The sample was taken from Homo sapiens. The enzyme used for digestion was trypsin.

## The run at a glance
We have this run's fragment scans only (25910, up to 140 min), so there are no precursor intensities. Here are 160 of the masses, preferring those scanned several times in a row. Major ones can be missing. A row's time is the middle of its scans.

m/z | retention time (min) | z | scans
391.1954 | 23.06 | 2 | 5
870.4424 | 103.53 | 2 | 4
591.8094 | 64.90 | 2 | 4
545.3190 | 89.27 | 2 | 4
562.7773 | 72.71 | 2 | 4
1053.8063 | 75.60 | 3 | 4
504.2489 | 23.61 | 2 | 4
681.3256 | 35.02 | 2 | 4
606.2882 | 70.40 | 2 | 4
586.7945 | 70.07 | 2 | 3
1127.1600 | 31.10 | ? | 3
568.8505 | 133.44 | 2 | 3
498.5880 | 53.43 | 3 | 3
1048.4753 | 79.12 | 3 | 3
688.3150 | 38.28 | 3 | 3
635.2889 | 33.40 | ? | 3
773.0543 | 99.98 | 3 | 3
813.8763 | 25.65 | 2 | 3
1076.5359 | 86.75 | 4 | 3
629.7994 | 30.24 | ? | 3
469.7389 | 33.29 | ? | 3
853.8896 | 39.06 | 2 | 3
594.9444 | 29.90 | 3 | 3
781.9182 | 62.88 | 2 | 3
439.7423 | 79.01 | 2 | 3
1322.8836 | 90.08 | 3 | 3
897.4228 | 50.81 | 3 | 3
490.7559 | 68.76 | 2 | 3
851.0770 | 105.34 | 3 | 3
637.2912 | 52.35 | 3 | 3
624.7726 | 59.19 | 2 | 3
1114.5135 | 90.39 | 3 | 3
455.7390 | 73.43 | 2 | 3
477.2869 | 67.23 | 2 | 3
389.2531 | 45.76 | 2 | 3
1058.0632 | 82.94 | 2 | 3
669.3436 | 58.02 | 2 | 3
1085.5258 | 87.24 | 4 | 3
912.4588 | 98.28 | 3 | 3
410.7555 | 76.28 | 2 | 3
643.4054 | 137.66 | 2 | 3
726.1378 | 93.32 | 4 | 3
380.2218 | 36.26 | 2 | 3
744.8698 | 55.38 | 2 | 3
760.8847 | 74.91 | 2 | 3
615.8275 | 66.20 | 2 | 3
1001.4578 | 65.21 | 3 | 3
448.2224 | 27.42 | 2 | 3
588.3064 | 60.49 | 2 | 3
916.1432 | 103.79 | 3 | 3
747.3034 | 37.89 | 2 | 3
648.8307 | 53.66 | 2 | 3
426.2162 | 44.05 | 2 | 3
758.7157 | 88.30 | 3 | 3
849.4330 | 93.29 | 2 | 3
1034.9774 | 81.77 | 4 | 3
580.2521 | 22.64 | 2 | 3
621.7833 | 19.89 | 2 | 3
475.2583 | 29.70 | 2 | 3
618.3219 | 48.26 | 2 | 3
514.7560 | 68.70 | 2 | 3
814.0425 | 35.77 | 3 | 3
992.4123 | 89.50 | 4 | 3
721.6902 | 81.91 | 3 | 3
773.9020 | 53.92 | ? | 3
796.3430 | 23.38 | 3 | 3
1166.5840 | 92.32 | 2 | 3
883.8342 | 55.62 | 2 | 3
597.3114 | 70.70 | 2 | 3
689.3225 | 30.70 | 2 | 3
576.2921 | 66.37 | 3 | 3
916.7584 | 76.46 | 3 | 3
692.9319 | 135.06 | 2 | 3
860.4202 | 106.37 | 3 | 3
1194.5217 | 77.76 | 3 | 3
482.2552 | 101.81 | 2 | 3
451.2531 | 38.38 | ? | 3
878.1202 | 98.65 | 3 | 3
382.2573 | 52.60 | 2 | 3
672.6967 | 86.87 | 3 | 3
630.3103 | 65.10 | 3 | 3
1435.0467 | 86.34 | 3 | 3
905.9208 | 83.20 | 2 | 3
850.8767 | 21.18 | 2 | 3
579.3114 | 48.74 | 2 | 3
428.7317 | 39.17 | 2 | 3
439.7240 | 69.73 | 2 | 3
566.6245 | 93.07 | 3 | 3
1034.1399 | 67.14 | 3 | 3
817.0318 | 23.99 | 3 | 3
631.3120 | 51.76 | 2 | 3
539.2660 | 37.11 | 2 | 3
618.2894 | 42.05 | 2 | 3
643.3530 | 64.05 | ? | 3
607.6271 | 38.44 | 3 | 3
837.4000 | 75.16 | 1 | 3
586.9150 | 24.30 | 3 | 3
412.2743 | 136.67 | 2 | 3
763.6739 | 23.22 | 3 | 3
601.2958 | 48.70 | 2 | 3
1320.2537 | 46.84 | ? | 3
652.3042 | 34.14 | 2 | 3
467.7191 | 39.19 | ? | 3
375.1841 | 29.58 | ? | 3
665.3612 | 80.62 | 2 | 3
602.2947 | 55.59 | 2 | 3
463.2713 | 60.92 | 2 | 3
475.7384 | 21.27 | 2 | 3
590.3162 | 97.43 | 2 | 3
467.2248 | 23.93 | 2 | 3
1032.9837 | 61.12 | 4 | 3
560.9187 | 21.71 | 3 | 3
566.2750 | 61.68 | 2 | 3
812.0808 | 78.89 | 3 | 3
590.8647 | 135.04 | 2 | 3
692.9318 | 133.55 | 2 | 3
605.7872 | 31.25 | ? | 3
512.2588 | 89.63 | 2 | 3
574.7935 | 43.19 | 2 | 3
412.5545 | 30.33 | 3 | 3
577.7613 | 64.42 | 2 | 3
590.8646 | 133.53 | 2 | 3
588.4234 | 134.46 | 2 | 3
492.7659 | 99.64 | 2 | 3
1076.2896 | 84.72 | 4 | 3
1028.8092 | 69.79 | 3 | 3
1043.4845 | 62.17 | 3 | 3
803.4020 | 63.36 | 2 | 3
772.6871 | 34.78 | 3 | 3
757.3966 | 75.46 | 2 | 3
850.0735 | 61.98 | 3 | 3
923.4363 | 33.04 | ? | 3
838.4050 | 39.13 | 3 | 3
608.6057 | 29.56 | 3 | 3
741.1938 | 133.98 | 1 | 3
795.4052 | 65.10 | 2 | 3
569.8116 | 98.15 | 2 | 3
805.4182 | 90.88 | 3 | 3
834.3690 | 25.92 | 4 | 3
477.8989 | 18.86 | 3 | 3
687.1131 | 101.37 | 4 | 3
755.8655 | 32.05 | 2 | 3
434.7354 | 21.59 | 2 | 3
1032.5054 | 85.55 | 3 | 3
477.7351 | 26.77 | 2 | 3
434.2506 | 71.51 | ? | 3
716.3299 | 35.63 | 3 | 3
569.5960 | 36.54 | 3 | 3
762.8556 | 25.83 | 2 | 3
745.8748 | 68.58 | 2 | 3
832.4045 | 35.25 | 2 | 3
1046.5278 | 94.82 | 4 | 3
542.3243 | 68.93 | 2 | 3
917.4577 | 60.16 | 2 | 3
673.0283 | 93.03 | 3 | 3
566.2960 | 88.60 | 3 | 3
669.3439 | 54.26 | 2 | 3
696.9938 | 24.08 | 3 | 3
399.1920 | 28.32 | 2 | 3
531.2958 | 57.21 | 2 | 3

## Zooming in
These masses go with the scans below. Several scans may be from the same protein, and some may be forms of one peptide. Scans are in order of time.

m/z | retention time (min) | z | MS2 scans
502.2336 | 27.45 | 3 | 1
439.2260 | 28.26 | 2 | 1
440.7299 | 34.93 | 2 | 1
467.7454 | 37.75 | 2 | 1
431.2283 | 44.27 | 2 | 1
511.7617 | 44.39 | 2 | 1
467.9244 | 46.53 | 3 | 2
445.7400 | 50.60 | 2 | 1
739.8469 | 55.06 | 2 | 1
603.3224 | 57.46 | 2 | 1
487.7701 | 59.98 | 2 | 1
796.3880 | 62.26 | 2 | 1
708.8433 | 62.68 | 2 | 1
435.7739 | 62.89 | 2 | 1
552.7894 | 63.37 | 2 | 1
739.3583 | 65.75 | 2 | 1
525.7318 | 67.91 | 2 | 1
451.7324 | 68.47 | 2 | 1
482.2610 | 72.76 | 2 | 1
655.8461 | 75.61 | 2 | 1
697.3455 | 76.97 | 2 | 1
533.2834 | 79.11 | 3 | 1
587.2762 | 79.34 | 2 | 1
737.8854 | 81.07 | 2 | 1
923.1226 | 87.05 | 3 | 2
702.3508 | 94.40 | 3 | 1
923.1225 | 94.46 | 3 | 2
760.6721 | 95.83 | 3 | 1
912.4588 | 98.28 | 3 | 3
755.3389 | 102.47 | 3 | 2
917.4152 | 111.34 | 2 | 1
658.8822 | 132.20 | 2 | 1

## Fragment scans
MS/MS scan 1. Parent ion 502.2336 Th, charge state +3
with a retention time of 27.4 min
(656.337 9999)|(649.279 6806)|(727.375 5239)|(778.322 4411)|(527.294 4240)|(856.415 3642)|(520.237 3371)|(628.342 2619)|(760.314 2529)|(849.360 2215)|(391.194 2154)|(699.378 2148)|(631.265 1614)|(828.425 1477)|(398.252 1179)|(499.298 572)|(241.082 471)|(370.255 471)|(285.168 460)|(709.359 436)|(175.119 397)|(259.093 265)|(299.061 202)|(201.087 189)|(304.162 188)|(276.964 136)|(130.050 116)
Proposed peptide: RQLEEAEEESQ[Deamidated]R (prob. 0.99)
From: Myosin-11 (MYH11, P35749)
Identified fragments:
- 656.337: b5
- 649.279: y5
- 727.375: b6
- 778.322: y6
- 527.294: b4
- 856.415: b7
- 520.237: y4
- 628.342: a5
- 760.314: y6-H2O
- 849.360: y7
- 391.194: y3
- 699.378: a6
- 631.265: y5-H2O
- 828.425: a7
- 398.252: b3
- 499.298: a4
- 241.082: internal-EE-H2O
- 370.255: a3
- 285.168: b2
- 709.359: b6-H2O
- 175.119: y1
- 259.093: internal-EE
- 201.087: internal-EA
- 304.162: y2

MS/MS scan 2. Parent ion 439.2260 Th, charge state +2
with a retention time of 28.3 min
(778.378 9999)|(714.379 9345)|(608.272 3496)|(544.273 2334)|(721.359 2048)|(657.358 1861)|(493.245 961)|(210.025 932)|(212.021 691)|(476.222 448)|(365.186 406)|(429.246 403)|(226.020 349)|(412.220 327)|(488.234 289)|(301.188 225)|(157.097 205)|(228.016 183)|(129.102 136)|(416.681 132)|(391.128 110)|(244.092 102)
Proposed peptide: VGLDQM[Oxidation]AK (prob. 0.99)
From: Myosin-11 (MYH11, P35749)
Identified fragments:
- 778.378: y7
- 714.379: y7-CH4SO
- 608.272: y5
- 544.273: y5-CH4SO
- 721.359: y6
- 657.358: y6-CH4SO
- 493.245: y4
- 476.222: y4-NH3
- 365.186: y3
- 429.246: y4-CH4SO
- 301.188: y3-CH4SO
- 157.097: b2
- 129.102: a2
- 391.128: internal-DQM[Oxidation]
- 244.092: internal-DQ

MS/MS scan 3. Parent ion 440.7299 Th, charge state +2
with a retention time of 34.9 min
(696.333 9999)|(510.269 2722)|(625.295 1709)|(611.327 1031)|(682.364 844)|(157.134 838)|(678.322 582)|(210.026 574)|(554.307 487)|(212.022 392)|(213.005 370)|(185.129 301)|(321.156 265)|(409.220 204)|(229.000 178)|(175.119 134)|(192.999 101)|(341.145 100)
Proposed peptide: AIADTAYR (prob. 0.99)
From: Myosin-11 (MYH11, P35749)
Identified fragments:
- 696.333: y6
- 510.269: y4
- 625.295: y5
- 157.134: a2
- 678.322: y6-H2O
- 185.129: b2
- 321.156: y2-NH3
- 409.220: y3
- 175.119: y1

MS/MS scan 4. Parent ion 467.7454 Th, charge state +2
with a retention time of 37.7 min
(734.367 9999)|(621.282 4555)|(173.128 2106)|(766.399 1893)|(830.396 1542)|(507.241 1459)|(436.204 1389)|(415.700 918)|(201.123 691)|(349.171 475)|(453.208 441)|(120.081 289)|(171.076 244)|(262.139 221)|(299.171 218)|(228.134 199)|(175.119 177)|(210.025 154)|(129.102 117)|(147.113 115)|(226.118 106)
Proposed peptide: SLLNASSDK (prob. 0.99)
From: Myosin-11 (MYH11, P35749)
Identified fragments:
- 734.367: y7
- 621.282: y6
- 173.128: a2
- 507.241: y5
- 436.204: y4
- 201.123: b2
- 349.171: y3
- 262.139: y2
- 299.171: internal-LNA
- 228.134: internal-LN
- 129.102: y1-H2O
- 147.113: y1

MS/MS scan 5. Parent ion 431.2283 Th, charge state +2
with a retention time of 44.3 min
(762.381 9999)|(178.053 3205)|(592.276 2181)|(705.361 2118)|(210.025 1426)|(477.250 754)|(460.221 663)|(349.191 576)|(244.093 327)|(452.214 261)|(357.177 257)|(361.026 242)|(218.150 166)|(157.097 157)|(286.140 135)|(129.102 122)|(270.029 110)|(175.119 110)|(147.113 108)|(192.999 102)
Against scan 2, this peptide measures about 16.00 Da lighter. Recurring here: that scan's b2. Shifted by that mass: scan 2's y3 to 349.191, y4 to 477.250, y5 to 592.276, y6 to 705.361, y7 to 762.381.
Proposed peptide: VGLDQMAK (prob. 0.99)
From: Myosin-11 (MYH11, P35749)
Identified fragments:
- 762.381: y7
- 592.276: y5
- 705.361: y6
- 477.250: y4
- 460.221: y4-NH3
- 349.191: y3
- 244.093: internal-DQ
- 357.177: internal-LDQ
- 218.150: y2
- 157.097: b2
- 286.140: internal-GLD
- 129.102: a2
- 147.113: y1

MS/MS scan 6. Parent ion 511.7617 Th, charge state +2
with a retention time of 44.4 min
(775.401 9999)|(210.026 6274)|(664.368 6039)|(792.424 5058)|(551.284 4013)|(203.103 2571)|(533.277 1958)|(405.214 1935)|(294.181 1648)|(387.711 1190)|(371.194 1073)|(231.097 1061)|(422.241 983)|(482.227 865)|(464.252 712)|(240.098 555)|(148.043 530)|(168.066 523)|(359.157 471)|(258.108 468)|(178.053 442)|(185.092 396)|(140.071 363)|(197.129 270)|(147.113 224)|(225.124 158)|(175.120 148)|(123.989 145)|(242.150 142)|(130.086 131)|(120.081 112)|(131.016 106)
Proposed peptide: TEQLEQFK (prob. 0.99)
From: Myosin-11 (MYH11, P35749)
Identified fragments:
- 775.401: y6-NH3
- 664.368: y5
- 792.424: y6
- 551.284: y4
- 203.103: a2
- 533.277: y4-H2O
- 405.214: y3-NH3
- 294.181: y2
- 387.711: y6-H2O^2
- 371.194: internal-EQL
- 231.097: b2
- 422.241: y3
- 240.098: internal-EQ-H2O
- 359.157: b3
- 258.108: internal-EQ
- 147.113: y1
- 242.150: internal-QL
- 130.086: y1-NH3
- 120.081: Imm-F

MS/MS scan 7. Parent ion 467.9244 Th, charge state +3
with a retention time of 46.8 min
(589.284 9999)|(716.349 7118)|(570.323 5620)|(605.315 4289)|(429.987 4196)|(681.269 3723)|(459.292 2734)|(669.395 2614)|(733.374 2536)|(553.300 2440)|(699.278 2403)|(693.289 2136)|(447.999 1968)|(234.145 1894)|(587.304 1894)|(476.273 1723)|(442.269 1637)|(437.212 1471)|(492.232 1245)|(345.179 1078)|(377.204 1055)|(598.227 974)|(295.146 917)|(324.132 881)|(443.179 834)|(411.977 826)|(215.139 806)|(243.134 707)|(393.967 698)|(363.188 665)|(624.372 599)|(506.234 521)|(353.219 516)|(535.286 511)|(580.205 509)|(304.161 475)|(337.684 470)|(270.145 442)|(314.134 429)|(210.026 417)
Proposed peptide: KLEAQVQELQ[Deamidated]SK (prob. 0.99)
From: Myosin-11 (MYH11, P35749)
Identified fragments:
- 716.349: y6-NH3
- 570.323: b5
- 605.315: y5
- 669.395: b6
- 733.374: y6
- 553.300: b5-NH3
- 234.145: y2
- 587.304: y5-H2O
- 476.273: y4
- 442.269: b4
- 345.179: y3-H2O
- 215.139: internal-LE-CO
- 243.134: internal-LE
- 363.188: y3
- 353.219: b3-H2O

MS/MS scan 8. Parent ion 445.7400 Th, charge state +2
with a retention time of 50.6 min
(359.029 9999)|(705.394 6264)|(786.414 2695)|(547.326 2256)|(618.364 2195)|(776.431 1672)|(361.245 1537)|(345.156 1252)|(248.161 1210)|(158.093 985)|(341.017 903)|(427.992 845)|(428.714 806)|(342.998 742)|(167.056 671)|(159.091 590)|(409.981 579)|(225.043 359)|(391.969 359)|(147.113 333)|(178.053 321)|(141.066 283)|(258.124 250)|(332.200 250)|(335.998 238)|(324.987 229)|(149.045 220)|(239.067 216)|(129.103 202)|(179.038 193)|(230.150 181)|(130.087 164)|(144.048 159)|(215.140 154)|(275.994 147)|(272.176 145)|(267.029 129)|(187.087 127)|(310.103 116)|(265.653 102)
Proposed peptide: NASAWLTK (prob. 0.99)
From: Myosin-11 (MYH11, P35749)
Identified fragments:
- 705.394: y6
- 547.326: y4
- 618.364: y5
- 776.431: y7
- 361.245: y3
- 345.156: internal-SAW
- 248.161: y2
- 158.093: a2
- 159.091: Imm-W
- 147.113: y1
- 258.124: internal-AW
- 129.103: y1-H2O
- 230.150: y2-H2O
- 130.087: y1-NH3
- 215.140: internal-LT
- 265.653: y4-NH3^2

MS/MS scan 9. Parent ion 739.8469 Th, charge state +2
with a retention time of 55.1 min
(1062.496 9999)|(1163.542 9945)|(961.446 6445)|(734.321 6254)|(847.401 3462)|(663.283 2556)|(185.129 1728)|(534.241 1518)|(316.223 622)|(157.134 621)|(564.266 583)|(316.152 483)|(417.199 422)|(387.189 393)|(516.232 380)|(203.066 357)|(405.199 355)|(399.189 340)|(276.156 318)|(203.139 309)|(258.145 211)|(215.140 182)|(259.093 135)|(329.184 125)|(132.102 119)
Proposed peptide: SDLTTNLAEEEEK (prob. 0.99)
From: Myosin-11 (MYH11, P35749)
Identified fragments:
- 1062.496: y9
- 1163.542: y10
- 961.446: y8
- 734.321: y6
- 847.401: y7
- 663.283: y5
- 185.129: internal-LA
- 534.241: y4
- 157.134: internal-LA-CO
- 316.152: b3
- 417.199: b4
- 387.189: y3-H2O
- 516.232: y4-H2O
- 203.066: b2
- 405.199: y3
- 399.189: b4-H2O
- 276.156: y2
- 258.145: y2-H2O
- 215.140: internal-LT
- 259.093: internal-EE
- 329.184: internal-TNL

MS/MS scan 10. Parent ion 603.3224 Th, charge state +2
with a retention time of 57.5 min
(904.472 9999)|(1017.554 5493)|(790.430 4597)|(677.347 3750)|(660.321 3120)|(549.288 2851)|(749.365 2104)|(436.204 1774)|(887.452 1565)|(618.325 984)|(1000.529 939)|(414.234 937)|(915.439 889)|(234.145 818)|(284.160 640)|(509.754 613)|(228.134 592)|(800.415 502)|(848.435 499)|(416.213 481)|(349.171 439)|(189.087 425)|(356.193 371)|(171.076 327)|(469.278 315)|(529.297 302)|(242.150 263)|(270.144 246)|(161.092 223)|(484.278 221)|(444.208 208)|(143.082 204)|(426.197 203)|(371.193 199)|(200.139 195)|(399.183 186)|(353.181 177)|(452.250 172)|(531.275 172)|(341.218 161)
Proposed peptide: STLNIQLSDSK (prob. 0.99)
From: Myosin-11 (MYH11, P35749)
Identified fragments:
- 904.472: y8
- 1017.554: y9
- 790.430: y7
- 677.347: y6
- 660.321: y6-NH3
- 549.288: y5
- 436.204: y4
- 887.452: y8-NH3
- 1000.529: y9-NH3
- 234.145: y2
- 284.160: b3-H2O
- 228.134: internal-LN
- 416.213: b4
- 349.171: y3
- 189.087: b2
- 356.193: internal-NIQ
- 171.076: b2-H2O
- 469.278: internal-LNIQ
- 529.297: b5
- 242.150: internal-IQ
- 161.092: a2
- 444.208: internal-QLSD
- 200.139: internal-LN-CO
- 399.183: b4-NH3
- 531.275: y5-H2O
- 341.218: internal-LNI

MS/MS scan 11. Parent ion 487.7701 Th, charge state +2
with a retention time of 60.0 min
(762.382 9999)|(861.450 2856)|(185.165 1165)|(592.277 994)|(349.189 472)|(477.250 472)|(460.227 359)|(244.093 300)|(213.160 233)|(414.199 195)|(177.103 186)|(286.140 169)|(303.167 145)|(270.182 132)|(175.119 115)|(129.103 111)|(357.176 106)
Compared with scan 5, the neutral mass is about 113.08 Da heavier. Shared peaks include that scan's y3, y4, y5 and y7. Moved by the same mass: scan 5's b2 to 270.182 (b3 here).
Proposed peptide: IVGLDQMAK (prob. 0.99)
From: Myosin-11 (MYH11, P35749)
Identified fragments:
- 762.382: y7
- 861.450: y8
- 185.165: a2
- 592.277: y5
- 349.189: y3
- 477.250: y4
- 460.227: y4-NH3
- 244.093: internal-DQ
- 213.160: b2
- 414.199: internal-GLDQ
- 286.140: internal-GLD
- 270.182: b3
- 129.103: y1-H2O
- 357.176: internal-LDQ

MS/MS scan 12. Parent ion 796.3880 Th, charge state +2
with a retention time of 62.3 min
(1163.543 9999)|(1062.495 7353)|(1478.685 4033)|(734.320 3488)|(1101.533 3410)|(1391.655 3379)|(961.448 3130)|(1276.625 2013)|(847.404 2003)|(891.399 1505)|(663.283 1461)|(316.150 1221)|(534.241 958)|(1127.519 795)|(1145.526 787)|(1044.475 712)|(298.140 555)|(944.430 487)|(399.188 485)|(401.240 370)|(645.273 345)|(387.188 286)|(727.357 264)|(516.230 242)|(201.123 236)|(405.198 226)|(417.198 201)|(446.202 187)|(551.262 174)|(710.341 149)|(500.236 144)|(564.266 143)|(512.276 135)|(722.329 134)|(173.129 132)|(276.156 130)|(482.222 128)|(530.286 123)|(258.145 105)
Against scan 9, the neutral mass is about 113.08 Da heavier. Recurring here: scan 9's y3, y4, y5, y6, y7, y8, y9 and y10. Shifted by that mass: that scan's b2 to 316.150 (b3 here), b4 to 530.286 (b5 here).
Proposed peptide: ISDLTTNLAEEEEK (prob. 0.99)
From: Myosin-11 (MYH11, P35749)
Identified fragments:
- 1163.543: y10
- 1062.495: y9
- 1478.685: y13
- 734.320: y6
- 1391.655: y12
- 961.448: y8
- 1276.625: y11
- 847.404: y7
- 663.283: y5
- 316.150: b3
- 534.241: y4
- 1145.526: y10-H2O
- 1044.475: y9-H2O
- 298.140: b3-H2O
- 944.430: y8-NH3
- 645.273: y5-H2O
- 387.188: y3-H2O
- 727.357: b7-H2O
- 516.230: y4-H2O
- 201.123: b2
- 405.198: y3
- 417.198: internal-SDLT
- 512.276: b5-H2O
- 173.129: a2
- 276.156: y2
- 530.286: b5
- 258.145: y2-H2O

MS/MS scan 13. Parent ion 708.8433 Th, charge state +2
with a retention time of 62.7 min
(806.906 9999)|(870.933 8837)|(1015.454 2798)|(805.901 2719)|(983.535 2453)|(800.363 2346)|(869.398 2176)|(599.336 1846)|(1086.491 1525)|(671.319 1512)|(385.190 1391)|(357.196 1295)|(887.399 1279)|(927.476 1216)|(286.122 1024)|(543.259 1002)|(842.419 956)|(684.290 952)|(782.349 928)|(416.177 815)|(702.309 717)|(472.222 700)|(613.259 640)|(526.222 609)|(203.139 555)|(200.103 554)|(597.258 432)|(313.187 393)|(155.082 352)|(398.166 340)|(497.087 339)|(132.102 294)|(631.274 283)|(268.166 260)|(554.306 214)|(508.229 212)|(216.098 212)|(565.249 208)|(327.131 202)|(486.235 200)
Proposed peptide: GPMVSAQESQAQAI (prob. 0.99)
From: Collagen alpha-1(V) chain (COL5A1, P20908)
Identified fragments:
- 1015.454: b10
- 800.363: b8
- 1086.491: b11
- 671.319: b7
- 385.190: b4
- 357.196: a4
- 887.399: b9
- 286.122: b3
- 543.259: b6
- 782.349: b8-H2O
- 416.177: internal-SAQE
- 472.222: b5
- 203.139: y2
- 313.187: y3-H2O
- 155.082: b2
- 132.102: y1

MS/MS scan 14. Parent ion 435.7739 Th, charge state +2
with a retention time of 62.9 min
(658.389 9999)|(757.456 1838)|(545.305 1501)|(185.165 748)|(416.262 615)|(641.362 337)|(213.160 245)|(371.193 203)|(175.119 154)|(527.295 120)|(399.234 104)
Proposed peptide: LVLEQLR (prob. 0.99)
From: Myosin-11 (MYH11, P35749)
Identified fragments:
- 658.389: y5
- 757.456: y6
- 545.305: y4
- 185.165: a2
- 416.262: y3
- 641.362: y5-NH3
- 213.160: b2
- 371.193: internal-LEQ
- 175.119: y1
- 527.295: y4-H2O
- 399.234: y3-NH3

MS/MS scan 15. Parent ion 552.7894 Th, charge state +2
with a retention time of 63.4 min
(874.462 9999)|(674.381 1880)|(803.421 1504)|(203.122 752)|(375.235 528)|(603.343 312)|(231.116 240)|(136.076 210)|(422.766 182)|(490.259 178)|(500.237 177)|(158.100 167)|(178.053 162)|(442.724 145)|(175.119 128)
Proposed peptide: MVAEALDISR (prob. 0.99)
From: Succinate--CoA ligase [GDP-forming] subunit beta, mitochondrial (SUCLG2, Q96I99)
Identified fragments:
- 874.462: y8
- 674.381: y6
- 803.421: y7
- 203.122: a2
- 375.235: y3
- 603.343: y5
- 231.116: b2
- 490.259: y4
- 175.119: y1

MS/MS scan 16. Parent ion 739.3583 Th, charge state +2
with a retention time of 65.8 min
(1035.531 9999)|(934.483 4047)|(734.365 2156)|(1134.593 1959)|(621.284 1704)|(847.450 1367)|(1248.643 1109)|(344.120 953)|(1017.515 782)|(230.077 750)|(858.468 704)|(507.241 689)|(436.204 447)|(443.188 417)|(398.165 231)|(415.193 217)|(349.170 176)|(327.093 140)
Compared with scan 4, the neutral mass is about 543.23 Da heavier. Recurring here: that scan's y3, y4, y5, y6 and y7.
Proposed peptide: NDNVTSLLNASSDK (prob. 0.99)
From: Myosin-11 (MYH11, P35749)
Identified fragments:
- 1035.531: y10
- 934.483: y9
- 734.365: y7
- 1134.593: y11
- 621.284: y6
- 847.450: y8
- 1248.643: y12
- 344.120: b3
- 1017.515: y10-H2O
- 230.077: b2
- 507.241: y5
- 436.204: y4
- 443.188: b4
- 415.193: a4
- 349.170: y3
- 327.093: b3-NH3

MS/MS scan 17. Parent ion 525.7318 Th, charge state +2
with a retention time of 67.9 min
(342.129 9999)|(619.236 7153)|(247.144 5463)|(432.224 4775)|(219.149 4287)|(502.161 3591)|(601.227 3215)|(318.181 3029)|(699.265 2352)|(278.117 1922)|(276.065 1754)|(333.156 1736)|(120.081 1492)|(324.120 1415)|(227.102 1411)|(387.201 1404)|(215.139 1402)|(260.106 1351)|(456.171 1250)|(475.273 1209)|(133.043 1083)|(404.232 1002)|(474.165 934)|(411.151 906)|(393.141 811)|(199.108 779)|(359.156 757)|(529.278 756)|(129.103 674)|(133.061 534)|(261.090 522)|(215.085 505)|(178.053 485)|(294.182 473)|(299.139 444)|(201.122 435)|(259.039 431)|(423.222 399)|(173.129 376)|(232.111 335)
Proposed peptide: VFANPEDC[Carbamidomethyl]V (prob. 0.99)
From: Microsomal glutathione S-transferase 1 (MGST1, P10620)
Identified fragments:
- 342.129: internal-PED
- 619.236: y5
- 247.144: b2
- 432.224: b4
- 219.149: a2
- 502.161: internal-PEDC[Carbamidomethyl]
- 601.227: y5-H2O
- 318.181: b3
- 278.117: y2
- 276.065: internal-DC[Carbamidomethyl]
- 333.156: internal-FAN
- 120.081: Imm-F
- 324.120: internal-PED-H2O
- 227.102: internal-PE
- 260.106: y2-H2O
- 456.171: internal-NPED
- 133.043: Imm-C(cam)
- 404.232: a4
- 393.141: y3
- 199.108: internal-PE-CO
- 529.278: b5

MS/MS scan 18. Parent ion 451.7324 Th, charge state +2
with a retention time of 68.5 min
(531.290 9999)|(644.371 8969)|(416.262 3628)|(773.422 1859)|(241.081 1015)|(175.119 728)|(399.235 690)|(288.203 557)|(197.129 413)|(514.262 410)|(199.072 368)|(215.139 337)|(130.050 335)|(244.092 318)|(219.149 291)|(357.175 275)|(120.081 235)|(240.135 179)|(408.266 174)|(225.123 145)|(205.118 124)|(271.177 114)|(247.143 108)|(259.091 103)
Proposed peptide: EEIDQLR (prob. 0.95); alternatively EEIQEVR (prob. 0.05)
The fragments do not clearly separate these candidates.
From: TRIO and F-actin-binding protein (TRIOBP, Q9H2D6)
Identified fragments for the first candidate:
- 531.290: y4
- 644.371: y5
- 416.262: y3
- 773.422: y6
- 241.081: b2-H2O
- 175.119: y1
- 399.235: y3-NH3
- 288.203: y2
- 514.262: y4-NH3
- 244.092: internal-DQ
- 357.175: internal-IDQ
- 271.177: y2-NH3
- 259.091: b2

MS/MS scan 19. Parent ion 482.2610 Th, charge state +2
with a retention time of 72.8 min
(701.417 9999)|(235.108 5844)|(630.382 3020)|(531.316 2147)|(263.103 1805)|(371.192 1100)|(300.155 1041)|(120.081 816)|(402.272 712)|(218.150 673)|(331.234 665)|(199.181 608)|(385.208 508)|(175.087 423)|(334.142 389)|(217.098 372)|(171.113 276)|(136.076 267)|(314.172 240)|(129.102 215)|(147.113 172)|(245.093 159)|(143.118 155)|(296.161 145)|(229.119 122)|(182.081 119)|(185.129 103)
Proposed peptide: DFAVEALAK (prob. 0.99)
From: Myosin-11 (MYH11, P35749) (or a close relative)
Identified fragments:
- 701.417: y7
- 235.108: a2
- 630.382: y6
- 531.316: y5
- 263.103: b2
- 371.192: internal-AVEA
- 300.155: internal-AVE
- 120.081: Imm-F
- 402.272: y4
- 218.150: y2
- 331.234: y3
- 385.208: internal-EALA
- 334.142: b3
- 171.113: internal-AV
- 314.172: internal-EAL
- 129.102: y1-H2O
- 147.113: y1
- 245.093: b2-H2O
- 143.118: internal-AV-CO
- 296.161: internal-EAL-H2O
- 229.119: internal-VE
- 185.129: internal-AL

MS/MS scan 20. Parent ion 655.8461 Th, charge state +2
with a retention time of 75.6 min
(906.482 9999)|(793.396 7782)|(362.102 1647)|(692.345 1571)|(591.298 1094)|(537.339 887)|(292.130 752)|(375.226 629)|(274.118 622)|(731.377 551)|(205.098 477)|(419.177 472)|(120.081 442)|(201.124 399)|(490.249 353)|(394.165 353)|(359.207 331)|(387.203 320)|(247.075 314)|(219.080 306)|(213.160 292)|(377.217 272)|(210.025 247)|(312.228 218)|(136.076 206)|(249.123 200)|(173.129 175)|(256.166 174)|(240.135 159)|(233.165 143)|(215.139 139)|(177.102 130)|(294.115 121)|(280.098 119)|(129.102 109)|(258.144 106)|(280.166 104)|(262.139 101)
Proposed peptide: FGSILTTTDIDK (prob. 0.99)
From: Integrin alpha-1 (ITGA1, P56199)
Identified fragments:
- 906.482: y8
- 793.396: y7
- 692.345: y6
- 591.298: y5
- 292.130: b3
- 375.226: y3
- 274.118: b3-H2O
- 205.098: b2
- 419.177: internal-TTTD
- 120.081: Imm-F
- 201.124: internal-SI
- 490.249: y4
- 387.203: b4-H2O
- 173.129: internal-SI-CO
- 240.135: internal-GSI-H2O
- 215.139: internal-LT
- 177.102: a2
- 129.102: y1-H2O
- 258.144: internal-GSI
- 262.139: y2

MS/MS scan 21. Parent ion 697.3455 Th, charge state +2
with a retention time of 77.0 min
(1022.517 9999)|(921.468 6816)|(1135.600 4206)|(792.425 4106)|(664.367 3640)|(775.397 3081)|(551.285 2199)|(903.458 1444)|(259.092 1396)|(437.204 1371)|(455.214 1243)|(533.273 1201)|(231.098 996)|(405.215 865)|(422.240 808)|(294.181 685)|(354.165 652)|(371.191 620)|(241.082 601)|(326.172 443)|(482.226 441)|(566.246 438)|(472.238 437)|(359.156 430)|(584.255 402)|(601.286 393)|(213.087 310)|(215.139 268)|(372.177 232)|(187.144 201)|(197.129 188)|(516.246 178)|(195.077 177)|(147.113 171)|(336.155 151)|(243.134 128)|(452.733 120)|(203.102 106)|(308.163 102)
Relative to scan 6, the neutral mass is about 371.17 Da heavier. Recurring here: that scan's y1, y2, y3, y4, y5 and y6.
Proposed peptide: EELTEQLEQFK (prob. 0.99)
From: Myosin-11 (MYH11, P35749)
Identified fragments:
- 1022.517: y8
- 921.468: y7
- 1135.600: y9
- 792.425: y6
- 664.367: y5
- 775.397: y6-NH3
- 551.285: y4
- 903.458: y7-H2O
- 259.092: b2
- 455.214: b4-H2O
- 533.273: y4-H2O
- 231.098: a2
- 405.215: y3-NH3
- 422.240: y3
- 294.181: y2
- 354.165: b3-H2O
- 371.191: internal-EQL
- 241.082: b2-H2O
- 472.238: internal-LTEQ
- 359.156: internal-TEQ
- 584.255: b5-H2O
- 215.139: internal-LT
- 372.177: b3
- 187.144: internal-LT-CO
- 197.129: internal-LT-H2O
- 147.113: y1
- 243.134: internal-EL

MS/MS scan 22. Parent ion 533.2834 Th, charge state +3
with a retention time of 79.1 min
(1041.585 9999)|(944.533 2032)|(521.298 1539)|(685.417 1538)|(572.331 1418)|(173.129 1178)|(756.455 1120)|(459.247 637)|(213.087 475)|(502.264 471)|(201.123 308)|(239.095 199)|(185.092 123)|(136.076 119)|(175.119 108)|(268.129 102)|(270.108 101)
Proposed peptide: SLSGPDPSTAILHFR (prob. 0.99)
From: Microsomal glutathione S-transferase 1 (MGST1, P10620)
Identified fragments:
- 1041.585: y9
- 944.533: y8
- 521.298: y9^2
- 685.417: y5
- 572.331: y4
- 173.129: a2
- 756.455: y6
- 459.247: y3
- 213.087: internal-PD
- 201.123: b2
- 185.092: internal-PS
- 175.119: y1
- 270.108: internal-GPD

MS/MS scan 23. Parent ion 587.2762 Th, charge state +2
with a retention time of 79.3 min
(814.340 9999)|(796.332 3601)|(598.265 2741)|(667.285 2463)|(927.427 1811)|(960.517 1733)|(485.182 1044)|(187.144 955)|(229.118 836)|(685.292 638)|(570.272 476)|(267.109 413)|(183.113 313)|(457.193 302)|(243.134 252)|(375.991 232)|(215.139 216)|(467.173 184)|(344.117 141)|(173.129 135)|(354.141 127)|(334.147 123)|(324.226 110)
Proposed peptide: HESMISELEV (prob. 0.99)
From: Myosin-11 (MYH11, P35749)
Identified fragments:
- 814.340: b7
- 796.332: b7-H2O
- 598.265: b5
- 667.285: b6-H2O
- 927.427: b8
- 485.182: b4
- 229.118: y2-H2O
- 685.292: b6
- 570.272: a5
- 267.109: b2
- 243.134: internal-EL
- 215.139: internal-EL-CO
- 467.173: b4-H2O
- 354.141: b3
- 334.147: b6-H2O^2

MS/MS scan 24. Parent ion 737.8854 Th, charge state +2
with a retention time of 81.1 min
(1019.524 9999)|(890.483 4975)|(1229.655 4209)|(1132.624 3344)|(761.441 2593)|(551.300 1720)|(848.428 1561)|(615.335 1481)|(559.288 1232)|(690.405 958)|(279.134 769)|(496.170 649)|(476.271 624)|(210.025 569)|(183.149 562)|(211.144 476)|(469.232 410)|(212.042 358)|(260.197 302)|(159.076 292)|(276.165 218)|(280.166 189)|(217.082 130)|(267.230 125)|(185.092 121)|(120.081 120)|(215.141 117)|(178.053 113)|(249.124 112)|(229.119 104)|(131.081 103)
Proposed peptide: SASPLEEATLSELK (prob. 0.99)
From: ATP synthase peripheral stalk subunit OSCP, mitochondrial (ATP5PO, P48047)
Identified fragments:
- 1019.524: y9
- 890.483: y8
- 1229.655: y11
- 761.441: y7
- 615.335: y11^2
- 690.405: y6
- 476.271: y4
- 183.149: internal-PL-CO
- 211.144: internal-PL
- 469.232: internal-PLEE
- 260.197: y2
- 159.076: b2
- 217.082: internal-SE
- 185.092: internal-SP
- 215.141: internal-TL
- 131.081: a2

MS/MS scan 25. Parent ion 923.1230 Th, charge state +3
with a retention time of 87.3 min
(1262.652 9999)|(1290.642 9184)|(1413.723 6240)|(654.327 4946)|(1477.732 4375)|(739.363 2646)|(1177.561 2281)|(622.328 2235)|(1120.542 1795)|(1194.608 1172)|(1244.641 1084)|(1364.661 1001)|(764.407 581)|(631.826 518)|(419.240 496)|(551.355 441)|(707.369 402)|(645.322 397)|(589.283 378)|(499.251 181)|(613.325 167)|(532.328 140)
Proposed peptide: GPP[Oxidation]GRP[Oxidation]GLP[Oxidation]GADGLP[Oxidation]GP[Oxidation]P[Oxidation]GTM[Oxidation]LMLPFR (prob. 0.15); alternatively GPP[Oxidation]GRP[Oxidation]GLP[Oxidation]GADGLP[Oxidation]GP[Oxidation]P[Oxidation]GTMLM[Oxidation]LPFR (prob. 0.15)
Localization is not certain.
From: Collagen alpha-1(V) chain (COL5A1, P20908) (or a close relative), if the peptide is right
Identified fragments for the first candidate:
- 1262.652: a14
- 1290.642: b14
- 1413.723: y13-CH4SO
- 654.327: y11^2
- 1477.732: y13
- 739.363: y13^2
- 1177.561: b13
- 622.328: y11-CH4SO^2
- 1120.542: b12
- 1194.608: y10
- 1364.661: y12
- 764.407: b8
- 419.240: y3
- 707.369: y13-CH4SO^2
- 645.322: y11-H2O^2
- 589.283: b13^2
- 532.328: y4

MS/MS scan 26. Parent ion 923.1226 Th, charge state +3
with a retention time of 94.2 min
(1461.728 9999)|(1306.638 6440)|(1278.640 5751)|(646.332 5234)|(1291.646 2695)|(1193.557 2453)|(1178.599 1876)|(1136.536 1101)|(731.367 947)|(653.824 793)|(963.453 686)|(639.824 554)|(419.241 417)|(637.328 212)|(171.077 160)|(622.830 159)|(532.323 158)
Proposed peptide: unassigned

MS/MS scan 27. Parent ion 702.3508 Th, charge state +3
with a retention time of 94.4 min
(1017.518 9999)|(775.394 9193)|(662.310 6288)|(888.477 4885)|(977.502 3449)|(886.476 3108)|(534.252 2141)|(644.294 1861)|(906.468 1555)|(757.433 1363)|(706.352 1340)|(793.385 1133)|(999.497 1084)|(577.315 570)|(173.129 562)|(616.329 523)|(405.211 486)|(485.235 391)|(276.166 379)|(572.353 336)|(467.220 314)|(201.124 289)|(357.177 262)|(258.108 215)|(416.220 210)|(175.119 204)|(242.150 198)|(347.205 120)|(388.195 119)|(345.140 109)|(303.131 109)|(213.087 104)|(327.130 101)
Proposed peptide: SLSSQLQDTQELLQEETR (prob. 0.99)
From: Myosin-11 (MYH11, P35749)
Identified fragments:
- 1017.518: y8
- 775.394: y6
- 662.310: y5
- 888.477: y7
- 534.252: y4
- 644.294: y5-H2O
- 793.385: y13-NH3^2
- 173.129: a2
- 616.329: b6
- 405.211: y3
- 485.235: b5-H2O
- 276.166: y2
- 201.124: b2
- 357.177: b4-H2O
- 258.108: internal-QE
- 175.119: y1
- 242.150: internal-QL
- 345.140: internal-QDT
- 303.131: internal-SSQ
- 327.130: internal-QDT-H2O

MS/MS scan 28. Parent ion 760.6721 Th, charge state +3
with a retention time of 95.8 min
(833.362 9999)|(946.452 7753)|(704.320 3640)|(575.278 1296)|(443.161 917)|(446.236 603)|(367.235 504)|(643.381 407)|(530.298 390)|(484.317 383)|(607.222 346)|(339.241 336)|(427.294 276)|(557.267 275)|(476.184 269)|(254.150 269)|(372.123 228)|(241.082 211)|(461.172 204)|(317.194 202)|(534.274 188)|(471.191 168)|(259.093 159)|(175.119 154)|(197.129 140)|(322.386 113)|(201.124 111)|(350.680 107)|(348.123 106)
Proposed peptide: M[Oxidation]AQ[Deamidated]QMLDLEEQLEEEEAAR (prob. 0.90); alternatively M[Oxidation]AQQ[Deamidated]MLDLEEQLEEEEAAR (prob. 0.05)
Localization is not certain.
From: Myosin-11 (MYH11, P35749)
Identified fragments for the first candidate:
- 833.362: y7
- 946.452: y8
- 704.320: y6
- 575.278: y5
- 446.236: y4
- 607.222: b5
- 557.267: y5-H2O
- 476.184: b4
- 241.082: internal-EE-H2O
- 317.194: y3
- 259.093: internal-EE
- 175.119: y1
- 348.123: b3

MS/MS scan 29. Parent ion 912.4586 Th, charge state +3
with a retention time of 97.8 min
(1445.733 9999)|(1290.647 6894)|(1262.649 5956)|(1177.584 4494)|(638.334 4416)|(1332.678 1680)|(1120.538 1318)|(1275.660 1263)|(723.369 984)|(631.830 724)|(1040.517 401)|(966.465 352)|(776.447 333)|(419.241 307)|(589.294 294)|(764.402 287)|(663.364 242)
Proposed peptide: GPP[Oxidation]GRP[Oxidation]GLP[Oxidation]GADGLP[Oxidation]GPPGTM[Oxidation]LMLPFR (prob. 0.25); alternatively GP[Oxidation]P[Oxidation]GRPGLP[Oxidation]GADGLP[Oxidation]GPP[Oxidation]GTMLMLPFR (prob. 0.10)
Localization is not certain.
From: Collagen alpha-1(V) chain (COL5A1, P20908) (or a close relative), if the peptide is right
Identified fragments for the first candidate:
- 1445.733: y13
- 1290.647: b14
- 1262.649: a14
- 638.334: y11^2
- 1332.678: y12
- 1120.538: b12
- 1275.660: y11
- 723.369: y13^2
- 776.447: y6
- 419.241: y3
- 764.402: b8
- 663.364: y5

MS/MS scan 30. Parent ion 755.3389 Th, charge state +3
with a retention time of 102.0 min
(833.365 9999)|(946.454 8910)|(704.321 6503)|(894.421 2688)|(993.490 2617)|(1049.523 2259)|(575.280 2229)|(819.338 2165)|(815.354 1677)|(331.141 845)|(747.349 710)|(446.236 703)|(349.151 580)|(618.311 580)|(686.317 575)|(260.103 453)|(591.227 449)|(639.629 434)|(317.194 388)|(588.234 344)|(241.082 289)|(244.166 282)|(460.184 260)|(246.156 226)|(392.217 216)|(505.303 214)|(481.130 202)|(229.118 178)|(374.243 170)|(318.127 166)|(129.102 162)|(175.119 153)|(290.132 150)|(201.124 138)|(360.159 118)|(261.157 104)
Relative to scan 28, this peptide measures about 16.00 Da lighter. The peaks in common include that scan's y1, y3, y4, y5, y7 and y8. Shifted by that mass: that scan's b4 to 460.184, b5 to 591.227.
Proposed peptide: MAQQ[Deamidated]MLDLEEQLEEEEAAR (prob. 0.90); alternatively MAQ[Deamidated]QMLDLEEQLEEEEAAR (prob. 0.05)
Localization is not certain.
From: Myosin-11 (MYH11, P35749)
Identified fragments for the first candidate:
- 833.365: y7
- 946.454: y8
- 575.280: y5
- 819.338: b7
- 815.354: y7-H2O
- 331.141: b3
- 446.236: y4
- 686.317: y6-H2O
- 591.227: b5
- 317.194: y3
- 460.184: b4
- 246.156: y2
- 229.118: internal-LD
- 175.119: y1
- 201.124: internal-LD-CO
- 360.159: internal-MLD

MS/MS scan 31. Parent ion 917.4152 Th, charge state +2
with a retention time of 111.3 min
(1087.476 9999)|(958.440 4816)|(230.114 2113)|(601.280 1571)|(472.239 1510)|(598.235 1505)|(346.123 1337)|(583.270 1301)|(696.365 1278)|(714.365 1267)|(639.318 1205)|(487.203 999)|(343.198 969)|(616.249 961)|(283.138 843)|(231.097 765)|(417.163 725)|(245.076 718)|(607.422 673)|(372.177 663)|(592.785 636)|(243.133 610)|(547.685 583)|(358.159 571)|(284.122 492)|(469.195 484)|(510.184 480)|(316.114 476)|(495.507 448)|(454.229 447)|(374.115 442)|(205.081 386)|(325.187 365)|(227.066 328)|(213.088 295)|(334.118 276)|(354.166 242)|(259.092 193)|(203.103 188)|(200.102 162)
Proposed peptide: TQLEELEDELQATEDA (prob. 0.99)
From: Myosin-11 (MYH11, P35749) (or a close relative)
Identified fragments:
- 1087.476: b9
- 958.440: b8
- 230.114: b2
- 601.280: b5
- 472.239: b4
- 346.123: internal-TED
- 583.270: b5-H2O
- 714.365: b6
- 487.203: internal-ELED
- 343.198: b3
- 231.097: internal-TE
- 417.163: y4-H2O
- 245.076: internal-ED
- 372.177: internal-LEE
- 243.133: internal-LE
- 358.159: internal-LED
- 316.114: y3-H2O
- 454.229: b4-H2O
- 205.081: y2
- 325.187: b3-H2O
- 227.066: internal-ED-H2O
- 213.088: b2-NH3
- 354.166: internal-LEE-H2O
- 259.092: internal-EE
- 203.103: internal-TE-CO
- 200.102: internal-QA

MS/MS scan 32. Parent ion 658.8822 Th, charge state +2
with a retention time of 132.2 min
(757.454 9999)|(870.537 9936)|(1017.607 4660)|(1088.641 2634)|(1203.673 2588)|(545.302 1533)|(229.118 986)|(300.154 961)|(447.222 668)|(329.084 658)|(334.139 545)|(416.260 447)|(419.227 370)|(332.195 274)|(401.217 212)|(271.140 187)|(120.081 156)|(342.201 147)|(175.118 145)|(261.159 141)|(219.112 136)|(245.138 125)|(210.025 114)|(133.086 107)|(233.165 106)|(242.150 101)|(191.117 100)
Compared with scan 14, this peptide measures about 446.22 Da heavier. Shared peaks include scan 14's y1, y3, y4 and y6.
Proposed peptide: LDAFLVLEQLR (prob. 0.99)
From: Myosin-11 (MYH11, P35749)
Identified fragments:
- 757.454: y6
- 870.537: y7
- 1017.607: y8
- 1088.641: y9
- 1203.673: y10
- 545.302: y4
- 229.118: b2
- 300.154: b3
- 447.222: b4
- 334.139: internal-DAF
- 416.260: y3
- 419.227: a4
- 332.195: internal-AFL
- 120.081: Imm-F
- 342.201: internal-VLE
- 175.118: y1
- 261.159: internal-FL
- 219.112: internal-AF
- 233.165: internal-FL-CO
- 242.150: internal-QL
- 191.117: internal-AF-CO

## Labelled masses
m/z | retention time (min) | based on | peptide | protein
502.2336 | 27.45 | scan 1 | RQLEEAEEESQ[Deamidated]R | MYH11
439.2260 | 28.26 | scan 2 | VGLDQM[Oxidation]AK | MYH11
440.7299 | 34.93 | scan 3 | AIADTAYR | MYH11
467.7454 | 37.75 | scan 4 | SLLNASSDK | MYH11
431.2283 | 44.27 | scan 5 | VGLDQMAK | MYH11
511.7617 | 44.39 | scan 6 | TEQLEQFK | MYH11
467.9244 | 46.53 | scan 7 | KLEAQVQELQ[Deamidated]SK | MYH11
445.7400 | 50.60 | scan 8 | NASAWLTK | MYH11
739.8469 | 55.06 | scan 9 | SDLTTNLAEEEEK | MYH11
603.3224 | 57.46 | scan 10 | STLNIQLSDSK | MYH11
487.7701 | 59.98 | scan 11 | IVGLDQMAK | MYH11
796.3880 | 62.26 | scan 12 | ISDLTTNLAEEEEK | MYH11
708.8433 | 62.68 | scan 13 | GPMVSAQESQAQAI | COL5A1
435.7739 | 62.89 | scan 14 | LVLEQLR | MYH11
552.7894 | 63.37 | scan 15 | MVAEALDISR | SUCLG2
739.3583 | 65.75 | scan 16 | NDNVTSLLNASSDK | MYH11
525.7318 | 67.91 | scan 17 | VFANPEDC[Carbamidomethyl]V | MGST1
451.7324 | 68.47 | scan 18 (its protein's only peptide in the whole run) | EEIDQLR | TRIOBP (rests on one peptide)
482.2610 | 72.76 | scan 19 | DFAVEALAK | MYH11 (or a close relative)
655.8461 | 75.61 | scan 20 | FGSILTTTDIDK | ITGA1
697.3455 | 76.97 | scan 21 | EELTEQLEQFK | MYH11
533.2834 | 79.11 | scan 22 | SLSGPDPSTAILHFR | MGST1
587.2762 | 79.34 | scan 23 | HESMISELEV | MYH11
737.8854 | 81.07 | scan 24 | SASPLEEATLSELK | ATP5PO
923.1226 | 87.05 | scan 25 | GPP[Oxidation]GRP[Oxidation]GLP[Oxidation]GADGLP[Oxidation]GP[Oxidation]P[Oxidation]GTM[Oxidation]LMLPFR (only a guess) | COL5A1 (or a close relative), if the peptide is right
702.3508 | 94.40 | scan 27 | SLSSQLQDTQELLQEETR | MYH11
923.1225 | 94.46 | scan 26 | unknown | -
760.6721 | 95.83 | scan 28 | M[Oxidation]AQ[Deamidated]QMLDLEEQLEEEEAAR (site uncertain) | MYH11
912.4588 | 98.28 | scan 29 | GPP[Oxidation]GRP[Oxidation]GLP[Oxidation]GADGLP[Oxidation]GPPGTM[Oxidation]LMLPFR (only a guess) | COL5A1 (or a close relative), if the peptide is right
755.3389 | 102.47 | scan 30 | MAQQ[Deamidated]MLDLEEQLEEEEAAR (site uncertain) | MYH11
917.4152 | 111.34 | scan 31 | TQLEELEDELQATEDA | MYH11 (or a close relative)
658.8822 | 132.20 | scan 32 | LDAFLVLEQLR | MYH11

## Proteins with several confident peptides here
- Scans 1, 2, 3, 4, 5, 6, 7, 8, 9, 10, 11, 12, 14, 16, 19, 21, 23, 27, 28, 30, 31 and 32: 20 peptides of Myosin-11 (MYH11, P35749). These scans cover residues 156-163, 418-426, 587-594, 600-613, 625-633, 690-700, 948-966, 1008-1021, 1032-1041, 1206-1216, 1256-1267, 1312-1329, 1367-1377, 1546-1561 and 1884-1895 of its 1972 residues. 2 of the peptides could also come from a close relative.
- Scans 17 and 22: 2 peptides of Microsomal glutathione S-transferase 1 (MGST1, P10620). These scans cover residues 43-51 and 94-108 of its 155 residues.